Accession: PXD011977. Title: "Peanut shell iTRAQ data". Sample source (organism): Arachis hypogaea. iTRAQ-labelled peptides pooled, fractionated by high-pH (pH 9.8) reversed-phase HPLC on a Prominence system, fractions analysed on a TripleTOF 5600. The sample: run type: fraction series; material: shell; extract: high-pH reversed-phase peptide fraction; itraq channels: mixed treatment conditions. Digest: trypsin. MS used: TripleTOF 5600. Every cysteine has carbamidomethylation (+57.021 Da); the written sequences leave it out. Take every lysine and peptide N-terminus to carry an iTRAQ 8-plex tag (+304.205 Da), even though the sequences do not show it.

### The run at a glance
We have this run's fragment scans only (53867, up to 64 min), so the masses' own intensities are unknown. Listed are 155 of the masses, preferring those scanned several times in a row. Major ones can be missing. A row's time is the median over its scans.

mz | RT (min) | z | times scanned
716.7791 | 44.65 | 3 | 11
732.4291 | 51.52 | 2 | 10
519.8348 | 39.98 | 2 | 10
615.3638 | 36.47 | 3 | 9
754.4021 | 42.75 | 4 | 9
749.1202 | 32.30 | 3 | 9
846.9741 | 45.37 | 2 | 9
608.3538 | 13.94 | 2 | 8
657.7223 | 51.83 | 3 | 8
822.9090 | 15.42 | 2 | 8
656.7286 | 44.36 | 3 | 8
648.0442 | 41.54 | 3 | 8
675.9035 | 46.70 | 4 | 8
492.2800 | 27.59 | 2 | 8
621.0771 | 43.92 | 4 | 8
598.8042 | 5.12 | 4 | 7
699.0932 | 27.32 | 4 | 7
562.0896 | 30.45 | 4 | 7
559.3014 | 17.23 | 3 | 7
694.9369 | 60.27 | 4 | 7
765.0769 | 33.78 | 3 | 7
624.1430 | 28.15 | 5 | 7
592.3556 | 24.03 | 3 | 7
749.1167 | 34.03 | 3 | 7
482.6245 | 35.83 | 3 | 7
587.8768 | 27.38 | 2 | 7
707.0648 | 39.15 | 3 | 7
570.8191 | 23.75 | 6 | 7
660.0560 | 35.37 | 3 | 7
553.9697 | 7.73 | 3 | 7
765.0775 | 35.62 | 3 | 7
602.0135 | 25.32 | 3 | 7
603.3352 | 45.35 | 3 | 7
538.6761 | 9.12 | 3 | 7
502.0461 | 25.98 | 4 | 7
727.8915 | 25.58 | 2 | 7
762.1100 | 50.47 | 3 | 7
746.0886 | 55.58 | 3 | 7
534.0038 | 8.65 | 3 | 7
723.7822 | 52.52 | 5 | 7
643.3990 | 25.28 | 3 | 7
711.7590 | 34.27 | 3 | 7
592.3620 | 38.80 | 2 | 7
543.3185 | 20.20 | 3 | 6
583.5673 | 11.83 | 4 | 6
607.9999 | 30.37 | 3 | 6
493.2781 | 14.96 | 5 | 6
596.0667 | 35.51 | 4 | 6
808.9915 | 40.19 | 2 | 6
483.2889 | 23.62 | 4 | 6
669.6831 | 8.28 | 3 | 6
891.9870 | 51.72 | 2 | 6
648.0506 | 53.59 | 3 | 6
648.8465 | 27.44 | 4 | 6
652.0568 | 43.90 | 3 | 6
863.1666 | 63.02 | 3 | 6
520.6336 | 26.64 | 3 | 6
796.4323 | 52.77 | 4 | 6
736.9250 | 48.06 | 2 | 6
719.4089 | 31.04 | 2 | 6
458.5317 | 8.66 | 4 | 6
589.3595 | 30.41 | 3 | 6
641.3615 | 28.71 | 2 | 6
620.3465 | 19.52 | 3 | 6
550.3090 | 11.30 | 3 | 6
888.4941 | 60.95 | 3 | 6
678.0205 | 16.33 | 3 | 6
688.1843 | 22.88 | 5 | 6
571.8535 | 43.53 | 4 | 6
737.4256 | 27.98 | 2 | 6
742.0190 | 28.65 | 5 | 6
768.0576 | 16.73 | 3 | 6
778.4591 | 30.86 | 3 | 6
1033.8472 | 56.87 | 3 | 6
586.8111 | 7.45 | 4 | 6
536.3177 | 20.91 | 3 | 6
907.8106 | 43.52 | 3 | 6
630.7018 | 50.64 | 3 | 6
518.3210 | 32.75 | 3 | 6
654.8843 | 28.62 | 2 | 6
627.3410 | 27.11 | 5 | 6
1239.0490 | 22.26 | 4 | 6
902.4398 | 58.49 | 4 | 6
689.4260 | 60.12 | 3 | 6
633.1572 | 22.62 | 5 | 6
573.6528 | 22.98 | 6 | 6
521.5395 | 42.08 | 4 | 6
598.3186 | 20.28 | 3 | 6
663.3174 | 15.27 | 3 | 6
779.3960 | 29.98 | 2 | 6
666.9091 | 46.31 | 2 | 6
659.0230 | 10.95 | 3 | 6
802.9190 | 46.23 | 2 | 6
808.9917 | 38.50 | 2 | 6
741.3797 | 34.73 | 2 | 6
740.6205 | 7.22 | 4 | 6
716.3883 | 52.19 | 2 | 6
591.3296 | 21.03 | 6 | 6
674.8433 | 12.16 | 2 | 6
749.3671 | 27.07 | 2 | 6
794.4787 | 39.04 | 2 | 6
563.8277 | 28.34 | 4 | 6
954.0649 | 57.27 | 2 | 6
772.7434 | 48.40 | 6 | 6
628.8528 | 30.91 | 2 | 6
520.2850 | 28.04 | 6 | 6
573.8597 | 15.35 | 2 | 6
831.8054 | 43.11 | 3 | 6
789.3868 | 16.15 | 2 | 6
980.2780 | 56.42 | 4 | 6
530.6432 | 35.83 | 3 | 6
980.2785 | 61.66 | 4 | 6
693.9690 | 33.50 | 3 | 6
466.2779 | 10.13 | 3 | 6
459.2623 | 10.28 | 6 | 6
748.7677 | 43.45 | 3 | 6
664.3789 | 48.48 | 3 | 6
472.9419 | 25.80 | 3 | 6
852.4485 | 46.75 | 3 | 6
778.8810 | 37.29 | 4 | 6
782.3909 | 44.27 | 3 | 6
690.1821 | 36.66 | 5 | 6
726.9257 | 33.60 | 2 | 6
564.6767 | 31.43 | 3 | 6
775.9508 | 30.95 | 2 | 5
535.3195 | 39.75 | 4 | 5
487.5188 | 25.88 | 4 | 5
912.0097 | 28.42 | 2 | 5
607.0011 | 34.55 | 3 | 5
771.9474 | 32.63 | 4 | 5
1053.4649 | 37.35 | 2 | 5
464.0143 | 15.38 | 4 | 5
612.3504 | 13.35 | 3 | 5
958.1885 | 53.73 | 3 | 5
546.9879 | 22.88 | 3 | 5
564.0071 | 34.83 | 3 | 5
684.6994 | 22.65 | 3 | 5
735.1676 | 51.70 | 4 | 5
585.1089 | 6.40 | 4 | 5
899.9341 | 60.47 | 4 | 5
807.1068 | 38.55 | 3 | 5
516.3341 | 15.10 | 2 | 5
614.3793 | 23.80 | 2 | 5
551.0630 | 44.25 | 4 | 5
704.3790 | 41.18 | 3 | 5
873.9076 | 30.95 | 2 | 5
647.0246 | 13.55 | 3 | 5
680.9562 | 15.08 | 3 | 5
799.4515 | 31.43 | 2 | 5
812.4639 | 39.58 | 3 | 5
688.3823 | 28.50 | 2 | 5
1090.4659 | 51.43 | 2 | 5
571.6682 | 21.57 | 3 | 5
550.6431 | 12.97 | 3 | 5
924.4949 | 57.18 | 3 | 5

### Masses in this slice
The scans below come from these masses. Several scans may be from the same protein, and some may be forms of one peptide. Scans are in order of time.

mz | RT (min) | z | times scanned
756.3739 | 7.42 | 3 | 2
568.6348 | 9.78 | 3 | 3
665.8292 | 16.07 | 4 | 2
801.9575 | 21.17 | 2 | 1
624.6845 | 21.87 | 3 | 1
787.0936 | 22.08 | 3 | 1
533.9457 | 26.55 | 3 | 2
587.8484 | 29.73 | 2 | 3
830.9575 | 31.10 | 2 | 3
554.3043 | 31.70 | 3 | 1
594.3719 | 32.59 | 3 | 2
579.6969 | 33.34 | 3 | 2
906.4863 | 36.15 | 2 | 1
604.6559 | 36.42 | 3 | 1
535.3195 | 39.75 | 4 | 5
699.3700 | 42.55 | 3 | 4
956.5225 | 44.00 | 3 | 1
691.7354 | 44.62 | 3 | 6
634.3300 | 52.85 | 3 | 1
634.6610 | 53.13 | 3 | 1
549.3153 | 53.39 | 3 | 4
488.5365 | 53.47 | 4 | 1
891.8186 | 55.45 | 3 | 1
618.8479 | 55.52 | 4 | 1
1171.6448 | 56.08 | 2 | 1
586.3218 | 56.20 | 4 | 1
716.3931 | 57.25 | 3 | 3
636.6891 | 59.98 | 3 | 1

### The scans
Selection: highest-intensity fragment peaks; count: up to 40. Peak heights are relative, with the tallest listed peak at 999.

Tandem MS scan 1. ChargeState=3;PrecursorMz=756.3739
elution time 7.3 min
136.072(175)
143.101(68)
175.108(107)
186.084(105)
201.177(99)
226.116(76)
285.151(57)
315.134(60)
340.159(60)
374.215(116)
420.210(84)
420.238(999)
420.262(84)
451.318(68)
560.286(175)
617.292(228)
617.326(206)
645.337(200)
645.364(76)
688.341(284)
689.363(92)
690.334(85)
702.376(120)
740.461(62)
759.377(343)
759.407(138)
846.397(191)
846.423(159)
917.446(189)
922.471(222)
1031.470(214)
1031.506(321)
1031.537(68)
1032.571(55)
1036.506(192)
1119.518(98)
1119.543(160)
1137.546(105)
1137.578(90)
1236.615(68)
Matched peaks:
374.215	y(3)
560.286	y(5)
617.292	y(6)
688.341	y(7)
759.377	y(8)
846.397	y(9)
917.446	y(10)
1031.470	y(11)
420.238	b(1)
702.376	b(4)
759.407	b(5)
922.471	b(6)
1036.506	b(7)
1137.546	b(8)
1236.615	b(9)
1119.543	b(8)-H2O
Peptide: DPQGGYNTVNASAAGGEAQR [confident]
Source protein: Uncharacterized protein (Ahy_A03g015743, A0A445E174)

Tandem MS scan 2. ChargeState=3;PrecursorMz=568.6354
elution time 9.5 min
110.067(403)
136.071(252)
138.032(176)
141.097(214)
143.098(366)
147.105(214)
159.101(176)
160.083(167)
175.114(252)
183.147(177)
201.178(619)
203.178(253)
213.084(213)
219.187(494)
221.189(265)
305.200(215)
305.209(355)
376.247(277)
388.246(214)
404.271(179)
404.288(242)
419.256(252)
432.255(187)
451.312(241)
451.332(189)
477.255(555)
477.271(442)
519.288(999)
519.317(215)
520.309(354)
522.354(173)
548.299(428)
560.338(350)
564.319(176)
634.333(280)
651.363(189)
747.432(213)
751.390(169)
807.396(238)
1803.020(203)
Matched peaks:
451.312	y(1)
522.354	y(2)
376.247	b(1)
564.319	b(3)
807.396	b(6)-H2O
Peptide: AMGSSSIEDAK [fairly confident]
Source protein: Transmembrane protein (Ahy_A08g040306, A0A445BYS8)

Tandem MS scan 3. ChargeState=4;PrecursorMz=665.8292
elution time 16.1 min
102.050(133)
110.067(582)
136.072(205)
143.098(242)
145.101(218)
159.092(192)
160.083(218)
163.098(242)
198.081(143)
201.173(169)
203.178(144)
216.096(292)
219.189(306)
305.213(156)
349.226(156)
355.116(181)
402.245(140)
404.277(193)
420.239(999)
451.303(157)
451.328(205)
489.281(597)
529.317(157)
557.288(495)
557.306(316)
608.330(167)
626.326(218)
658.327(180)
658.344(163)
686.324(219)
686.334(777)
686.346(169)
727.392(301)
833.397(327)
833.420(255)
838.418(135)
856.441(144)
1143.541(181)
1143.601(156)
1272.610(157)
Matched peaks:
402.245	y(3)
489.281	y(4)
626.326	y(5)
727.392	y(6)
856.441	y(7)
1143.541	y(10)
1272.610	y(11)
420.239	b(1)
557.306	b(2)
686.346	b(3)
833.420	b(4)
838.418	b(12)^2
608.330	y(5)-H2O
1143.601	b(7)-H2O
529.317	a(2)
658.344	a(3)
305.213	whole tag
Peptide: DHEFINTVQEGTEETHSQVR [confident]
Source protein: ATP-dependent RNA helicase (Ahy_A08g041084, A0A445C1K7)

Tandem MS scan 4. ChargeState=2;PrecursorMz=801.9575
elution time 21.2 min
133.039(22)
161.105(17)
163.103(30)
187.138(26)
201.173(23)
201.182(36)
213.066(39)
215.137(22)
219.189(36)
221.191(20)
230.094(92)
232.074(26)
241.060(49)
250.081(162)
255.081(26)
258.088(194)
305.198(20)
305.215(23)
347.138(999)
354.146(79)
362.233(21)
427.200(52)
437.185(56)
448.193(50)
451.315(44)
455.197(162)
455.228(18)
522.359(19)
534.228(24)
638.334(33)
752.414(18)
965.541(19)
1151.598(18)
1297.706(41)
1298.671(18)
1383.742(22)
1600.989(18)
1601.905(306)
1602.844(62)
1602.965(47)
Matched peaks:
451.315	y(1)
522.359	y(2)
752.414	y(4)
362.233	b(1)
638.334	b(3)
965.541	b(6)
1151.598	b(8)
1601.905	prec
305.215	whole tag
Peptide: GFEVIDDAK at M+1 [leaning]
Source protein: Peroxidase (Ahy_B10g101273, A0A444WZA2), if the peptide is right

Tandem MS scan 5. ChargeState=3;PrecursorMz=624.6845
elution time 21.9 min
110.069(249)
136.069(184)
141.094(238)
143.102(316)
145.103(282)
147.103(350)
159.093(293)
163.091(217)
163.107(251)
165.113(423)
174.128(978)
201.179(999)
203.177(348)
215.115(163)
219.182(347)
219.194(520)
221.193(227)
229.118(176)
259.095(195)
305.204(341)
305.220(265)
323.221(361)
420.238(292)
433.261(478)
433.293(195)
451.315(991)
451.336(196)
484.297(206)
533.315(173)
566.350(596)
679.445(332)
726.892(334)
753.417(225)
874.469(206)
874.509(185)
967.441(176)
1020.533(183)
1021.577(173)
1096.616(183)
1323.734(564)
Matched peaks:
451.315	y(1)
726.892	y(10)^2
420.238	b(1)
533.315	b(2)
967.441	b(6)
Peptide: DIDGM(ox)DLIVEK [fairly confident]
Source protein: PROP1-like PPR domain-containing protein (Ahy_A06g026902, A0A445CM17)

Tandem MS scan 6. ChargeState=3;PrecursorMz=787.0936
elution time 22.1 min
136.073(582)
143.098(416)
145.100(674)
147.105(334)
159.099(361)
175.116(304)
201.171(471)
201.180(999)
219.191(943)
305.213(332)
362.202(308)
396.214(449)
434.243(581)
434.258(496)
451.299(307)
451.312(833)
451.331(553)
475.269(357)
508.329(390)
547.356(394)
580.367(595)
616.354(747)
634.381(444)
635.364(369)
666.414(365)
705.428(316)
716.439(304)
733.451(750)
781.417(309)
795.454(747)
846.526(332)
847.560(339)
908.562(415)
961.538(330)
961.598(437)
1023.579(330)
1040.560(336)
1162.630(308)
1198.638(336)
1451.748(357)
Matched peaks:
451.312	y(1)
580.367	y(2)
795.454	y(4)
1023.579	y(6)
434.258	b(1)
634.381	b(3)
733.451	b(4)
846.526	b(5)
961.538	b(6)
1162.630	b(8)
1451.748	b(11)
616.354	b(3)-H2O
781.417	prec-NH3^3
305.213	whole tag
Peptide: ELSVIDSNSSDISQEK [confident]
Source protein: AMP-dependent synthetase/ligase domain-containing protein (Ahy_A04g021492, A0A445DKH9)

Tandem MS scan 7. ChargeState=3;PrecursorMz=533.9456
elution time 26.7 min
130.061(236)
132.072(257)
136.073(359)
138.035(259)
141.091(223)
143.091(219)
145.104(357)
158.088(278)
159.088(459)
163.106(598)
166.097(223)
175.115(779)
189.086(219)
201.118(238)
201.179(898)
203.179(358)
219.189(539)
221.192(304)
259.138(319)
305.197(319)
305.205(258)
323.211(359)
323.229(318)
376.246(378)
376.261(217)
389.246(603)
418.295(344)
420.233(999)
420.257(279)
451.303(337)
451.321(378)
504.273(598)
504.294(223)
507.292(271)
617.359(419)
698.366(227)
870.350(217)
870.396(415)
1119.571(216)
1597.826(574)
Matched peaks:
175.115	y(1)
389.246	y(3)
504.273	y(4)
617.359	y(5)
420.233	b(1)
158.088	y(1)-NH3
259.138	y(2)-NH3
136.073	Imm-Y
Peptide: DYDDGLIDITR [confident]
Source protein: Pectate lyase (DS421_19g669300, A0A6B9VCX0)

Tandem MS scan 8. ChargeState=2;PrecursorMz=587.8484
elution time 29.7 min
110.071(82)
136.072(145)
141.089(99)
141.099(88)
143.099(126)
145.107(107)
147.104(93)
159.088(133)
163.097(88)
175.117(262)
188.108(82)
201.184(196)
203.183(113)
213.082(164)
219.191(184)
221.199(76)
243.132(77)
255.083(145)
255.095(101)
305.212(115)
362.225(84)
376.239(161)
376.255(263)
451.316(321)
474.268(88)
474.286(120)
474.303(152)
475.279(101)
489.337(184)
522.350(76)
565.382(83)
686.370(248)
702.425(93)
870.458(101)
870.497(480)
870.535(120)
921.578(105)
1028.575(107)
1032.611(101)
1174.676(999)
Matched peaks:
175.117	y(1)
474.286	y(3)
686.370	y(5)
376.255	b(1)
489.337	b(2)
Peptide: AIPDIWR [fairly confident]
Source protein: AMP-dependent synthetase/ligase domain-containing protein (Ahy_A04g021492, A0A445DKH9)

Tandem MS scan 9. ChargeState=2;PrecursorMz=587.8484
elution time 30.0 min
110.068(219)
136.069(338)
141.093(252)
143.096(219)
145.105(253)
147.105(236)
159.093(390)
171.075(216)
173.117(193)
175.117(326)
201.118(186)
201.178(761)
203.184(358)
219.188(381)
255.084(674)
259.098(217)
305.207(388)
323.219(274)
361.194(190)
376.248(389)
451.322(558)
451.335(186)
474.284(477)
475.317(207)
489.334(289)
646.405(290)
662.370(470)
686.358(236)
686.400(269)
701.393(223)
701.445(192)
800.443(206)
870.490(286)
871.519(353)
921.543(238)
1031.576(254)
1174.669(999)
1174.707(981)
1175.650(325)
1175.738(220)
Same precursor as scan 8 and at about the same time. Shared peaks include that scan's b(1), b(2), y(1), y(3) and y(5).
Matched peaks:
175.117	y(1)
361.194	y(2)
474.284	y(3)
686.358	y(5)
376.248	b(1)
489.334	b(2)
159.093	Imm-W
Peptide: AIPDIWR [fairly confident]
Source protein: AMP-dependent synthetase/ligase domain-containing protein (Ahy_A04g021492, A0A445DKH9)

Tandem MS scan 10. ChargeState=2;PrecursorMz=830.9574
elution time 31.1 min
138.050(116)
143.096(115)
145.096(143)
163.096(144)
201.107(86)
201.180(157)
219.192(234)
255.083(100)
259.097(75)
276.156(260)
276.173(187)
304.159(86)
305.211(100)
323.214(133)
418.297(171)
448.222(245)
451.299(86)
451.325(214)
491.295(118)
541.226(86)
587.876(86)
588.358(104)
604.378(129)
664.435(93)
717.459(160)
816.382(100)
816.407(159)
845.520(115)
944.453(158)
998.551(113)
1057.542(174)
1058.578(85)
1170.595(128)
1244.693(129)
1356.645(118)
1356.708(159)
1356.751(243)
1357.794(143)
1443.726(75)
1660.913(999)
Matched peaks:
448.222	y(4)
816.382	y(8)
944.453	y(9)
1057.542	y(10)
1170.595	y(11)
491.295	b(1)
604.378	b(2)
717.459	b(3)
845.520	b(4)
1660.913	prec
541.226	int PVGDGD
305.211	whole tag
Peptide: WLLQPVGDGDTR [fairly confident]
Source protein: FHA domain-containing protein (Ahy_B04g068997, A0A444ZBC4)

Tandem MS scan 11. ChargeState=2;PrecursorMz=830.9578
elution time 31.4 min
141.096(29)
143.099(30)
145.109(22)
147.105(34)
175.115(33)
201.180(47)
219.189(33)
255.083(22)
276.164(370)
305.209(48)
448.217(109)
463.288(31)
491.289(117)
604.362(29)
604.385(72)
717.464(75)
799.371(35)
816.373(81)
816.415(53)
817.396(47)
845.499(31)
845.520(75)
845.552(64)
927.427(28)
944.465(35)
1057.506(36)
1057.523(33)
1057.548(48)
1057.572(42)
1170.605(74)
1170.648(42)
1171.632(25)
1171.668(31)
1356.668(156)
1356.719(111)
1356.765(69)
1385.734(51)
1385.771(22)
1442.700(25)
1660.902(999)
Same precursor as scan 10 and at about the same time. Recurring here: that scan's b(1), b(2), b(3), b(4), y(4), y(8), y(10) and y(11).
Matched peaks:
276.164	y(2)
448.217	y(4)
816.373	y(8)
1057.523	y(10)
1170.605	y(11)
491.289	b(1)
604.385	b(2)
717.464	b(3)
845.520	b(4)
1385.734	b(10)
799.371	y(8)-NH3
927.427	y(9)-NH3
463.288	a(1)
1660.902	prec
Peptide: WLLQPVGDGDTR [confident]
Source protein: FHA domain-containing protein (Ahy_B04g068997, A0A444ZBC4)

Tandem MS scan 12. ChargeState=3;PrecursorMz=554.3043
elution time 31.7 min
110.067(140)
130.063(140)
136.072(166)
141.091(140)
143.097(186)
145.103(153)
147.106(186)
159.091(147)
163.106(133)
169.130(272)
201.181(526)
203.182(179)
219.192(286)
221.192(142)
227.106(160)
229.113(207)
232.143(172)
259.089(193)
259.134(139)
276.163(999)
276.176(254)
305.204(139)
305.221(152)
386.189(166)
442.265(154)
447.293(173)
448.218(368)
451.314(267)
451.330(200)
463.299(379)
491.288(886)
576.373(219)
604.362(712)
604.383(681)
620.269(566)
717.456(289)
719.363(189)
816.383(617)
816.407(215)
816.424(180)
Same neutral mass as scan 10, in a different charge state. The peaks in common include that scan's b(1), b(2), b(3), y(4) and y(8).
Matched peaks:
276.163	y(2)
448.218	y(4)
620.269	y(6)
816.383	y(8)
491.288	b(1)
604.383	b(2)
717.456	b(3)
463.299	a(1)
576.373	a(2)
159.091	Imm-W
Peptide: WLLQPVGDGDTR [confident]
Source protein: FHA domain-containing protein (Ahy_B04g068997, A0A444ZBC4)

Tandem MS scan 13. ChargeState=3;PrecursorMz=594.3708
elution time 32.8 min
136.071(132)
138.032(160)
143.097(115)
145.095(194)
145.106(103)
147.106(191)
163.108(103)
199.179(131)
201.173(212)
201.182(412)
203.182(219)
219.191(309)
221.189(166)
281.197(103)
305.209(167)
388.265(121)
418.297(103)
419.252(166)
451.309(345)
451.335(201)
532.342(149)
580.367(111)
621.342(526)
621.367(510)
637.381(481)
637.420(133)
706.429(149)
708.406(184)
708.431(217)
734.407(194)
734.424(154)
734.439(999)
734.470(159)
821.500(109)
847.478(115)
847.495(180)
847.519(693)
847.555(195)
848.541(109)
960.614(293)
Matched peaks:
580.367	y(2)
637.381	y(3)
708.431	y(4)
821.500	y(5)
621.342	b(3)
734.439	b(4)
847.519	b(5)
960.614	b(6)
Peptide: TTNLLLLAGEK [tentative]; or TTNLLILAGEK [tentative]
Source protein: aspartate kinase (Ahy_A06g029498, A0A445CTJ3)

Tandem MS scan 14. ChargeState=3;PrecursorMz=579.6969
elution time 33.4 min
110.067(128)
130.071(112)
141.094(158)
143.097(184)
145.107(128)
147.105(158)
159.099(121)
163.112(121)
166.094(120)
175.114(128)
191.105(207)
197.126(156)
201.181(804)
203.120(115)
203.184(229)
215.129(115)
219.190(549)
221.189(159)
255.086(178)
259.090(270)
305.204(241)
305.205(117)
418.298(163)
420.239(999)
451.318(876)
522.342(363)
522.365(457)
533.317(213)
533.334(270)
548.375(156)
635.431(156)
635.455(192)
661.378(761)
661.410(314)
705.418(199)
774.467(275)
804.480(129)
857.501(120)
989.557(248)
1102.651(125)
Matched peaks:
451.318	y(1)
522.365	y(2)
635.431	y(3)
420.239	b(1)
533.317	b(2)
661.378	b(3)
774.467	b(4)
989.557	b(6)
1102.651	b(7)
857.501	b(5)-H2O
Peptide: DIQLTNILAK [confident]
Source protein: VWFA domain-containing protein (Ahy_A09g045416, A0A445BMA2)

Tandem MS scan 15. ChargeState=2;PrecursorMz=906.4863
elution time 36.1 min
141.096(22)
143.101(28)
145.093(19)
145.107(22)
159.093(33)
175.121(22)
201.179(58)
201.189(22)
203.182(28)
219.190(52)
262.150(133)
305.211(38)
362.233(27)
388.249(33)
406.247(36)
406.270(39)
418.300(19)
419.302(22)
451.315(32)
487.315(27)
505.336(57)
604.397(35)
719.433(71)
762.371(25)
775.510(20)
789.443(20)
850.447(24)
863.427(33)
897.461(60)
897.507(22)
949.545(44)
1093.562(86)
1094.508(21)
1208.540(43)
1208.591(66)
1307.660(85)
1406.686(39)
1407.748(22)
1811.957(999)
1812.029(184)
Matched peaks:
175.121	y(1)
262.150	y(2)
762.371	y(7)
863.427	y(8)
1208.540	y(11)
1406.686	y(13)
505.336	b(2)
604.397	b(3)
719.433	b(4)
949.545	b(6)
487.315	b(2)-H2O
897.461	prec-H2O^2
1811.957	prec
305.211	whole tag
Peptide: TVVDMVTGQLSDSR [confident]
Source protein: Splicing factor 3B subunit (Ahy_A09g041801, A0A445BDU9)

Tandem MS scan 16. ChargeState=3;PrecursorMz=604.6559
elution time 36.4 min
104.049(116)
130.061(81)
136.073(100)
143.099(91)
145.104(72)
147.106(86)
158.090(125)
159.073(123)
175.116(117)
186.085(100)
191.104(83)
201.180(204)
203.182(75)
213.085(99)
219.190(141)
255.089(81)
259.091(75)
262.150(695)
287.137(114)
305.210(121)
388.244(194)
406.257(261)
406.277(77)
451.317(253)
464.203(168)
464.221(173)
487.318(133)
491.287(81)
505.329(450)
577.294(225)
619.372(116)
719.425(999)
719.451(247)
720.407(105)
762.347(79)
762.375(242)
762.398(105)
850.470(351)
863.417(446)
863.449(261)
Same neutral mass as scan 15, at another charge and at about the same time. The peaks in common include that scan's b(2), b(4), y(1), y(2), y(7) and y(8).
Matched peaks:
175.116	y(1)
262.150	y(2)
464.203	y(4)
577.294	y(5)
762.375	y(7)
863.417	y(8)
406.257	b(1)
505.329	b(2)
719.425	b(4)
850.470	b(5)
158.090	y(1)-NH3
487.318	b(2)-H2O
186.085	int GQ
287.137	int TGQ
305.210	whole tag
Peptide: TVVDMVTGQLSDSR [confident]
Source protein: Splicing factor 3B subunit (Ahy_A09g041801, A0A445BDU9)

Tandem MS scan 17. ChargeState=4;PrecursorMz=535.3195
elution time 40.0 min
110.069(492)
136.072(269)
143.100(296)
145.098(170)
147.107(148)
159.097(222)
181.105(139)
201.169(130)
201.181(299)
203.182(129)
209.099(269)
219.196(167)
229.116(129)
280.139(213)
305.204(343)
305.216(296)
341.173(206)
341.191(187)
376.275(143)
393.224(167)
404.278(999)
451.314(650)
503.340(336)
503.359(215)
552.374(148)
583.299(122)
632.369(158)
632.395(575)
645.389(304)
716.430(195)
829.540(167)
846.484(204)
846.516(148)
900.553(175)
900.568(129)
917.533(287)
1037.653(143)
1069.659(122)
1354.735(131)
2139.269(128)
Matched peaks:
451.314	y(1)
552.374	y(2)
404.278	b(1)
632.369	b(3)
Peptide: VPMDIGIAVTERTK [fairly confident]
Source protein: Uncharacterized protein (Ahy_B07g086860, A0A444YAN0)

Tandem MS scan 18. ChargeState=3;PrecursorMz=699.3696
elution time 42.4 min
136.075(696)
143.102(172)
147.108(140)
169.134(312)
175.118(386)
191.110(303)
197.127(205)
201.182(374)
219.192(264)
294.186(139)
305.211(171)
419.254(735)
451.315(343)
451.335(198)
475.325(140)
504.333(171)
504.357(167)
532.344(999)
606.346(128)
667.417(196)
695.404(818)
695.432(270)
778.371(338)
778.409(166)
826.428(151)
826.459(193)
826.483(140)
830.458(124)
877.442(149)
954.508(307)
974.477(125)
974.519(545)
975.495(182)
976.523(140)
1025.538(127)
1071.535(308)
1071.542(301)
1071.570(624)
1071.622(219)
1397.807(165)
Matched peaks:
175.118	y(1)
778.371	y(6)
877.442	y(7)
1071.542	y(9)
419.254	b(1)
532.344	b(2)
695.404	b(3)
826.459	b(4)
954.508	b(5)
1025.538	b(6)
667.417	a(3)
169.134	int PV-CO
197.127	int PV
136.075	Imm-Y
305.211	whole tag
Peptide: NLYMQAPPVLEEMTR [confident]
Source protein: NEDD8-activating enzyme E1 catalytic subunit (Ahy_B04g069408, A0A444ZCH9)

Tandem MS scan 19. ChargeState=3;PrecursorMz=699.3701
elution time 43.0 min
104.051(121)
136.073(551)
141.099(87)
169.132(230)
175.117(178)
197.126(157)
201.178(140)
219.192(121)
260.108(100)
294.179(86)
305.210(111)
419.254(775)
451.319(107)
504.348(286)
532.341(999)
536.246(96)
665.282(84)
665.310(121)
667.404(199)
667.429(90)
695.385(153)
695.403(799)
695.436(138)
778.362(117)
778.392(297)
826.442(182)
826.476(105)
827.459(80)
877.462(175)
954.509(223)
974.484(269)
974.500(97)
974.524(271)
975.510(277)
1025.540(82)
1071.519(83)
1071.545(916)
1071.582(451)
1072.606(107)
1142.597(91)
The same precursor as scan 18. Recurring here: that scan's b(3), b(4), b(5), b(6), y(1), y(6), y(7) and y(9).
Matched peaks:
175.117	y(1)
536.246	y(4)
665.282	y(5)
778.362	y(6)
877.462	y(7)
974.500	y(8)
1071.545	y(9)
1142.597	y(10)
419.254	b(1)
532.341	b(2)
695.403	b(3)
826.442	b(4)
954.509	b(5)
1025.540	b(6)
504.348	a(2)
667.404	a(3)
169.132	int PV-CO
197.126	int PV
260.108	int MQ
294.179	int PPV
104.051	Imm-M
136.073	Imm-Y
305.210	whole tag
Peptide: NLYMQAPPVLEEMTR [confident]
Source protein: NEDD8-activating enzyme E1 catalytic subunit (Ahy_B04g069408, A0A444ZCH9)

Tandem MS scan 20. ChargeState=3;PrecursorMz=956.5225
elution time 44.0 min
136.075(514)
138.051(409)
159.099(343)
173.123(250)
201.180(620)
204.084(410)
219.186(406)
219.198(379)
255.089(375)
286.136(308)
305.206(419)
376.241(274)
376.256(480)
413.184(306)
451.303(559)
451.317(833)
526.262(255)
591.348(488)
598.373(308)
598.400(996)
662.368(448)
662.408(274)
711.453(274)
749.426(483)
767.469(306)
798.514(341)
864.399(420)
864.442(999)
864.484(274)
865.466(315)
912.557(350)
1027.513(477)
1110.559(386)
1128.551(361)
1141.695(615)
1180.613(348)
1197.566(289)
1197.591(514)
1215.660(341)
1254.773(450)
Matched peaks:
451.317	y(1)
598.400	y(2)
798.514	y(4)
912.557	y(5)
1254.773	y(9)
376.256	b(1)
591.348	b(3)
662.368	b(4)
749.426	b(5)
864.442	b(6)
1027.513	b(7)
1128.551	b(8)
1110.559	b(8)-H2O
1197.566	b(9)-H2O
136.075	Imm-Y
Peptide: ASQASDYTSIN(deam)GILGTANSIFK [tentative]; or ASQASDYTSINGILGTANSIFK at M+1 [doubtful]
Source protein: Importin N-terminal domain-containing protein (Ahy_A06g027687, A0A445CPG8)

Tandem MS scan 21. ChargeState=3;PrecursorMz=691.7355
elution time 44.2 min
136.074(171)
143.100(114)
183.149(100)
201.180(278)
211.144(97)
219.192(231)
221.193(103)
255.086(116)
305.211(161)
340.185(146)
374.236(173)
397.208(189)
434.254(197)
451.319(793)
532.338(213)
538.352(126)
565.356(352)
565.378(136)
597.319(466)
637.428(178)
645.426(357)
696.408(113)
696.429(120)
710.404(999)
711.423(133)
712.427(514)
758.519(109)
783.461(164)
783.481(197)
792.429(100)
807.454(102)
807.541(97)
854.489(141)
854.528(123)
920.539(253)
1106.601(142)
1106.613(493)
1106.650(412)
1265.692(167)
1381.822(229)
Matched peaks:
451.319	y(1)
565.356	y(2)
712.427	y(3)
783.461	y(4)
854.489	y(5)
434.254	b(1)
597.319	b(2)
710.404	b(3)
807.454	b(4)
920.539	b(5)
1106.601	b(7)
183.149	int LP-CO
211.144	int LP
340.185	int PIE
397.208	int PIEG
136.074	Imm-Y
305.211	whole tag
Peptide: EYLPIEGLAAFNK [confident]
Source protein: Aspartate aminotransferase (Ahy_A06g030505, A0A445CWF5)

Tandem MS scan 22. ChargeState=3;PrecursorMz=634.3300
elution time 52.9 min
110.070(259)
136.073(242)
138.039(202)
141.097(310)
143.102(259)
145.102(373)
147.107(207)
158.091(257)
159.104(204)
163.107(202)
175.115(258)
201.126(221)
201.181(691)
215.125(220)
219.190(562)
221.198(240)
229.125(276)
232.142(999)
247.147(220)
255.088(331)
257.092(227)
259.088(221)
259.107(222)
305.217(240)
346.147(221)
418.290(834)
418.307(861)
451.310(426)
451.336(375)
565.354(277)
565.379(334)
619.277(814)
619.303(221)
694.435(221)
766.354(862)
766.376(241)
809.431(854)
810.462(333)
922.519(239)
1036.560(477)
Matched peaks:
232.142	y(2)
619.277	y(6)
766.354	y(7)
418.290	b(1)
565.354	b(2)
809.431	b(4)
922.519	b(5)
1036.560	b(6)
158.091	y(1)-NH3
Peptide: LFEDLNVFGNTDGR [confident]
Source protein: VHS domain-containing protein (Ahy_B04g071339, A0A444ZKI5)

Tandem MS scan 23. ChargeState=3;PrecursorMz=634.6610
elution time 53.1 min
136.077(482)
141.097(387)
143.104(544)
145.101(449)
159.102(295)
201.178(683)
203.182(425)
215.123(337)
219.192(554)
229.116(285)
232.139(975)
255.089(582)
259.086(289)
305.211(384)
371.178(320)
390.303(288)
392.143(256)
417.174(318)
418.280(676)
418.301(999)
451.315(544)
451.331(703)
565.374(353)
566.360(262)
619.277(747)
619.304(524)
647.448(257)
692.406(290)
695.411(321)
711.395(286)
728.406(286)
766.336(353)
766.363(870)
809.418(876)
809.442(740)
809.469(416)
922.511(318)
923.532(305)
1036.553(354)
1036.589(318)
Matched peaks:
232.139	y(2)
619.277	y(6)
766.336	y(7)
418.301	b(1)
565.374	b(2)
809.442	b(4)
922.511	b(5)
1036.553	b(6)
390.303	a(1)
392.143	int FED
305.211	whole tag
Peptide: LFEDLNVFGNTDGR at M+1 [confident]
Source protein: VHS domain-containing protein (Ahy_B04g071339, A0A444ZKI5)

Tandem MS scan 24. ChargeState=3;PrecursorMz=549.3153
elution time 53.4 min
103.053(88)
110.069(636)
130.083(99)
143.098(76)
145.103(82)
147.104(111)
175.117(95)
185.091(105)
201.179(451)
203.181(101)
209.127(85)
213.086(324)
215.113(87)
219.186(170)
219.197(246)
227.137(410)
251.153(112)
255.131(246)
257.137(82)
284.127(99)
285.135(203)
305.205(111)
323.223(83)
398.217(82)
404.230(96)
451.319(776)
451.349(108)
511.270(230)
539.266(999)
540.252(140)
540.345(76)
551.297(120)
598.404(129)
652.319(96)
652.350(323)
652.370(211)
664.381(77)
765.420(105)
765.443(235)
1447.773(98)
Matched peaks:
451.319	y(1)
765.420	b(4)
Peptide: IMESPWFK [doubtful]
Source protein: non-specific serine/threonine protein kinase (Ahy_B01g055201, A0A445AVI3), if the peptide is right

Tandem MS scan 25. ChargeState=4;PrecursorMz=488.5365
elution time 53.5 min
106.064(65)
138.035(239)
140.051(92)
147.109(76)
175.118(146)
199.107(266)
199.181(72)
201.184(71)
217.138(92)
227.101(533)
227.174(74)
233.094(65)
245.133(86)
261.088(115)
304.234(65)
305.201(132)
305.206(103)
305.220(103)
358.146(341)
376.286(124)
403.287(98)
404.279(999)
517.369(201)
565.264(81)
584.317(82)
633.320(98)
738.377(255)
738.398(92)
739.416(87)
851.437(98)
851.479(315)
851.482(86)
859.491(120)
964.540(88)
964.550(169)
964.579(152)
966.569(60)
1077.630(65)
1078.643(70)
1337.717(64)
Matched peaks: no assignments
Peptide: not identified

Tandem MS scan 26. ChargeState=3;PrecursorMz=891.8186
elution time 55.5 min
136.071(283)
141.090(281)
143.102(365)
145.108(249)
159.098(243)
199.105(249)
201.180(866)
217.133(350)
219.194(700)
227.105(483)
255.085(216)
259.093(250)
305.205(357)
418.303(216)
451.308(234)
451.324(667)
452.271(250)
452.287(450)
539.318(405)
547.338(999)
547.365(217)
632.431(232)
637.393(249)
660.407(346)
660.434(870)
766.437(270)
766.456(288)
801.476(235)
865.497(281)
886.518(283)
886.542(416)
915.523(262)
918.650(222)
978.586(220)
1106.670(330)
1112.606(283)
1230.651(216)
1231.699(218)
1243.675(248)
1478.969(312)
Matched peaks:
451.324	y(1)
637.393	y(2)
1230.651	y(7)
418.303	b(1)
547.338	b(2)
660.434	b(3)
886.518	b(5)
1112.606	b(7)
1243.675	b(8)
632.431	a(3)
Peptide: LEIPEPEMISPFADYWK [confident]
Source protein: Oil body-associated protein 2B (Ahy_B10g100552, A0A444WX33)

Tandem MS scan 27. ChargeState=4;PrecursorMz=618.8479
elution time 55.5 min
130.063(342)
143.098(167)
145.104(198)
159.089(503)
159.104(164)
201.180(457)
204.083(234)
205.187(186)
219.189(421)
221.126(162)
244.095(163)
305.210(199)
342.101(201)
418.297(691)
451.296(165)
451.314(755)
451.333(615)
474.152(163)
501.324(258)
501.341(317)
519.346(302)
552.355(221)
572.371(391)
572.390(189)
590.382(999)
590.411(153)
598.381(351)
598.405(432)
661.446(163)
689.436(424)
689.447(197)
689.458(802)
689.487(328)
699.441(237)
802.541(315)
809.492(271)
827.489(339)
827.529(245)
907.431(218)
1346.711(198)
Matched peaks:
451.314	y(1)
598.381	y(2)
699.441	y(3)
827.489	y(5)
418.297	b(1)
519.346	b(2)
590.382	b(3)
689.447	b(4)
802.541	b(5)
1346.711	b(10)
809.492	y(5)-H2O
501.341	b(2)-H2O
572.371	b(3)-H2O
244.095	int NE
159.089	Imm-W
305.210	whole tag
Peptide: ITAVLANEDDIWGATFK [confident]
Source protein: DUF3700 domain-containing protein (Ahy_A01g000831, A0A445ELF9)

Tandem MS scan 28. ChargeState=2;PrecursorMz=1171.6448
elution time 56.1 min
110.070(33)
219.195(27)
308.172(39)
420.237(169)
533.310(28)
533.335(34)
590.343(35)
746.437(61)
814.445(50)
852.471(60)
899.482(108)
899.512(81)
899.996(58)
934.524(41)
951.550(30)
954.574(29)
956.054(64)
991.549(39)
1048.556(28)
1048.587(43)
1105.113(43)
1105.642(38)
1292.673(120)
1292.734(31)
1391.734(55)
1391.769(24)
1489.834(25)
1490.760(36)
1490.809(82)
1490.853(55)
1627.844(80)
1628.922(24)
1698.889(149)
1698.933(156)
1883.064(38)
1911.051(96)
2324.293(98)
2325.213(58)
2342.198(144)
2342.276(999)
Matched peaks:
852.471	y(8)
420.237	b(1)
590.343	b(3)
746.437	b(5)
934.524	b(7)
1292.673	b(10)
1391.734	b(11)
1490.809	b(12)
1627.844	b(13)
814.445	b(13)^2
1698.889	b(14)
899.482	b(15)^2
1911.051	b(16)
991.549	b(17)^2
1048.556	b(18)^2
1105.113	b(19)^2
1883.064	a(16)
308.172	int VHA
110.070	Imm-H
Peptide: DLGGVSTTQEVVHAVIANLD [confident]
Source protein: Isopropylmalate dehydrogenase-like domain-containing protein (Ahy_B07g088947, A0A444YFZ8)

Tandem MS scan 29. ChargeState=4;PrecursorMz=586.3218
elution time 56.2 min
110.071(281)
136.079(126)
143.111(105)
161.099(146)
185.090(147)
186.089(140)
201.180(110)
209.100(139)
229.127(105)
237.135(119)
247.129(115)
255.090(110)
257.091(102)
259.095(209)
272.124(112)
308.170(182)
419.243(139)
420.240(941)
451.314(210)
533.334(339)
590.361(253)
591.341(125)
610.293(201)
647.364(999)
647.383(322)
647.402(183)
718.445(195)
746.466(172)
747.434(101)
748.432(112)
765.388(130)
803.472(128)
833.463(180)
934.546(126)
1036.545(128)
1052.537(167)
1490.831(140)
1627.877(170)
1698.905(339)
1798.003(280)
Same neutral mass as scan 28, at another charge and at about the same time. Shared peaks include scan 28's b(1), b(13) and b(14).
Matched peaks:
247.129	y(2)
420.240	b(1)
533.334	b(2)
647.364	b(4)
833.463	b(6)
1627.877	b(13)
1698.905	b(14)
186.089	int AN
237.135	int VH
308.170	int VHA
110.071	Imm-H
Peptide: DLGGVSTTQEVVHAVIANLD [fairly confident]
Source protein: Isopropylmalate dehydrogenase-like domain-containing protein (Ahy_B07g088947, A0A444YFZ8)

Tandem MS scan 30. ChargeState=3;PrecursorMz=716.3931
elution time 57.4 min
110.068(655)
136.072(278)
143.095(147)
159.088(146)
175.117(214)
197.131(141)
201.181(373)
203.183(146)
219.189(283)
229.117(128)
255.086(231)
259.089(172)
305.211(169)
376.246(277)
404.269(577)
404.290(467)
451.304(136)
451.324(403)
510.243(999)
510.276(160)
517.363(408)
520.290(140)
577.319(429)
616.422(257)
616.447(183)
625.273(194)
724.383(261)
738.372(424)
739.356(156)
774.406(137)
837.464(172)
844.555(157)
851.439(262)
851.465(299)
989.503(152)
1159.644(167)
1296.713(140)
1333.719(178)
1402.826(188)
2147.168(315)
Matched peaks:
175.117	y(1)
510.243	y(4)
625.273	y(5)
738.372	y(6)
851.439	y(7)
517.363	b(2)
616.422	b(3)
844.555	b(5)
1159.644	b(8)
1296.713	b(9)
110.068	Imm-H
305.211	whole tag
Peptide: VLVLDEADHLLDMGFR [confident]
Source protein: ATP-dependent RNA helicase (Ahy_A08g041084, A0A445C1K7)

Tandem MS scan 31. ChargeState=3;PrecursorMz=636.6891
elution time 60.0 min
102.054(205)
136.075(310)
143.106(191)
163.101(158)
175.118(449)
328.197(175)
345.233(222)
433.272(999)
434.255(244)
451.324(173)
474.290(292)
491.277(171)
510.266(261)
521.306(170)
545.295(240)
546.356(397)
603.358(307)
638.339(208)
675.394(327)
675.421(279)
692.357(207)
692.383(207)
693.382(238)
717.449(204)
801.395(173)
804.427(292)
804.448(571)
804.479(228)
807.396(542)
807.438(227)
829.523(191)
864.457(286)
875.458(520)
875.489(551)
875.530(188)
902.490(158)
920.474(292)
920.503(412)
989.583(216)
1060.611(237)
Matched peaks:
175.118	y(1)
545.295	y(5)
692.383	y(6)
807.396	y(7)
920.474	y(8)
433.272	b(1)
546.356	b(2)
675.394	b(3)
804.448	b(4)
875.489	b(5)
328.197	y(3)-NH3
902.490	y(8)-H2O
102.054	Imm-E
Peptide: QLEEAILDFAEGLR [confident]
Source protein: AMP-dependent synthetase/ligase domain-containing protein (Ahy_A04g021492, A0A445DKH9)

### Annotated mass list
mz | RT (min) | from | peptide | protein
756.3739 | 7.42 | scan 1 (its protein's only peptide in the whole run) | DPQGGYNTVNASAAGGEAQR | Uncharacterized protein (A0A445E174) (rests on one peptide)
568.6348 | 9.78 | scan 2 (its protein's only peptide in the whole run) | AMGSSSIEDAK | Transmembrane protein (A0A445BYS8) (rests on one peptide)
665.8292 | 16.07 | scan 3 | DHEFINTVQEGTEETHSQVR | ATP-dependent RNA helicase (A0A445C1K7)
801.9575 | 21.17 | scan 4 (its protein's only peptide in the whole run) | GFEVIDDAK at M+1 (uncertain) | Peroxidase (A0A444WZA2), if the peptide is right (rests on one peptide)
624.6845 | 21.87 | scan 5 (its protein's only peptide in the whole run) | DIDGM(ox)DLIVEK | PROP1-like PPR domain-containing protein (A0A445CM17) (rests on one peptide)
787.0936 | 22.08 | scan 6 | ELSVIDSNSSDISQEK | AMP-dependent synthetase/ligase domain-containing protein (A0A445DKH9)
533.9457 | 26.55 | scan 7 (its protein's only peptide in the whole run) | DYDDGLIDITR | Pectate lyase (A0A6B9VCX0) (rests on one peptide)
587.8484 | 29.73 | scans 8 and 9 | AIPDIWR | AMP-dependent synthetase/ligase domain-containing protein (A0A445DKH9)
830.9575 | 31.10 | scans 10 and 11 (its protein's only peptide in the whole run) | WLLQPVGDGDTR | FHA domain-containing protein (A0A444ZBC4) (rests on one peptide)
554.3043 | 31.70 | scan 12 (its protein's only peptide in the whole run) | WLLQPVGDGDTR | FHA domain-containing protein (A0A444ZBC4) (rests on one peptide)
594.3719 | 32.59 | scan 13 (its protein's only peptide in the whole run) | TTNLLLLAGEK (I or L uncertain) | aspartate kinase (A0A445CTJ3) (rests on one peptide)
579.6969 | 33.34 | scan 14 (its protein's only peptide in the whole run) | DIQLTNILAK | VWFA domain-containing protein (A0A445BMA2) (rests on one peptide)
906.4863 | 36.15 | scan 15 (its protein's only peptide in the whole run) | TVVDMVTGQLSDSR | Splicing factor 3B subunit (A0A445BDU9) (rests on one peptide)
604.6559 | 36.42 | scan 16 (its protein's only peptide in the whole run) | TVVDMVTGQLSDSR | Splicing factor 3B subunit (A0A445BDU9) (rests on one peptide)
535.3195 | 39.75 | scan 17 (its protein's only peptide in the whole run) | VPMDIGIAVTERTK | Uncharacterized protein (A0A444YAN0) (rests on one peptide)
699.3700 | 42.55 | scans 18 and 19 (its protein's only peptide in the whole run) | NLYMQAPPVLEEMTR | NEDD8-activating enzyme E1 catalytic subunit (A0A444ZCH9) (rests on one peptide)
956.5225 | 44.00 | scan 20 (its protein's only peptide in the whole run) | ASQASDYTSIN(deam)GILGTANSIFK (uncertain) | Importin N-terminal domain-containing protein (A0A445CPG8) (rests on one peptide)
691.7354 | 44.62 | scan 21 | EYLPIEGLAAFNK | Aspartate aminotransferase (A0A445CWF5)
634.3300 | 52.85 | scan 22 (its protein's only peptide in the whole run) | LFEDLNVFGNTDGR | VHS domain-containing protein (A0A444ZKI5) (rests on one peptide)
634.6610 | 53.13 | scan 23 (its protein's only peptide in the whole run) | LFEDLNVFGNTDGR at M+1 | VHS domain-containing protein (A0A444ZKI5) (rests on one peptide)
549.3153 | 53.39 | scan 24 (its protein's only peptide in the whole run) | IMESPWFK (only a guess) | non-specific serine/threonine protein kinase (A0A445AVI3), if the peptide is right (rests on one peptide)
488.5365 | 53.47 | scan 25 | unlabelled | -
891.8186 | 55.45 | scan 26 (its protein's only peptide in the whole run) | LEIPEPEMISPFADYWK | Oil body-associated protein 2B (A0A444WX33) (rests on one peptide)
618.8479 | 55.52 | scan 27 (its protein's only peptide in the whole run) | ITAVLANEDDIWGATFK | DUF3700 domain-containing protein (A0A445ELF9) (rests on one peptide)
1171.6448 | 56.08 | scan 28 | DLGGVSTTQEVVHAVIANLD | Isopropylmalate dehydrogenase-like domain-containing protein (A0A444YFZ8)
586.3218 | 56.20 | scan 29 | DLGGVSTTQEVVHAVIANLD | Isopropylmalate dehydrogenase-like domain-containing protein (A0A444YFZ8)
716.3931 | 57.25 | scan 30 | VLVLDEADHLLDMGFR | ATP-dependent RNA helicase (A0A445C1K7)
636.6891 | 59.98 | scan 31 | QLEEAILDFAEGLR | AMP-dependent synthetase/ligase domain-containing protein (A0A445DKH9)

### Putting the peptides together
- Scans 3 and 30: 2 peptides of ATP-dependent RNA helicase (Ahy_A08g041084, A0A445C1K7). These scans cover residues 415-430 and 468-487 of its 725 residues.
- Scans 6, 8, 9 and 31: 3 peptides of AMP-dependent synthetase/ligase domain-containing protein (Ahy_A04g021492, A0A445DKH9). These scans cover residues 76-82, 109-122 and 644-659 of its 720 residues.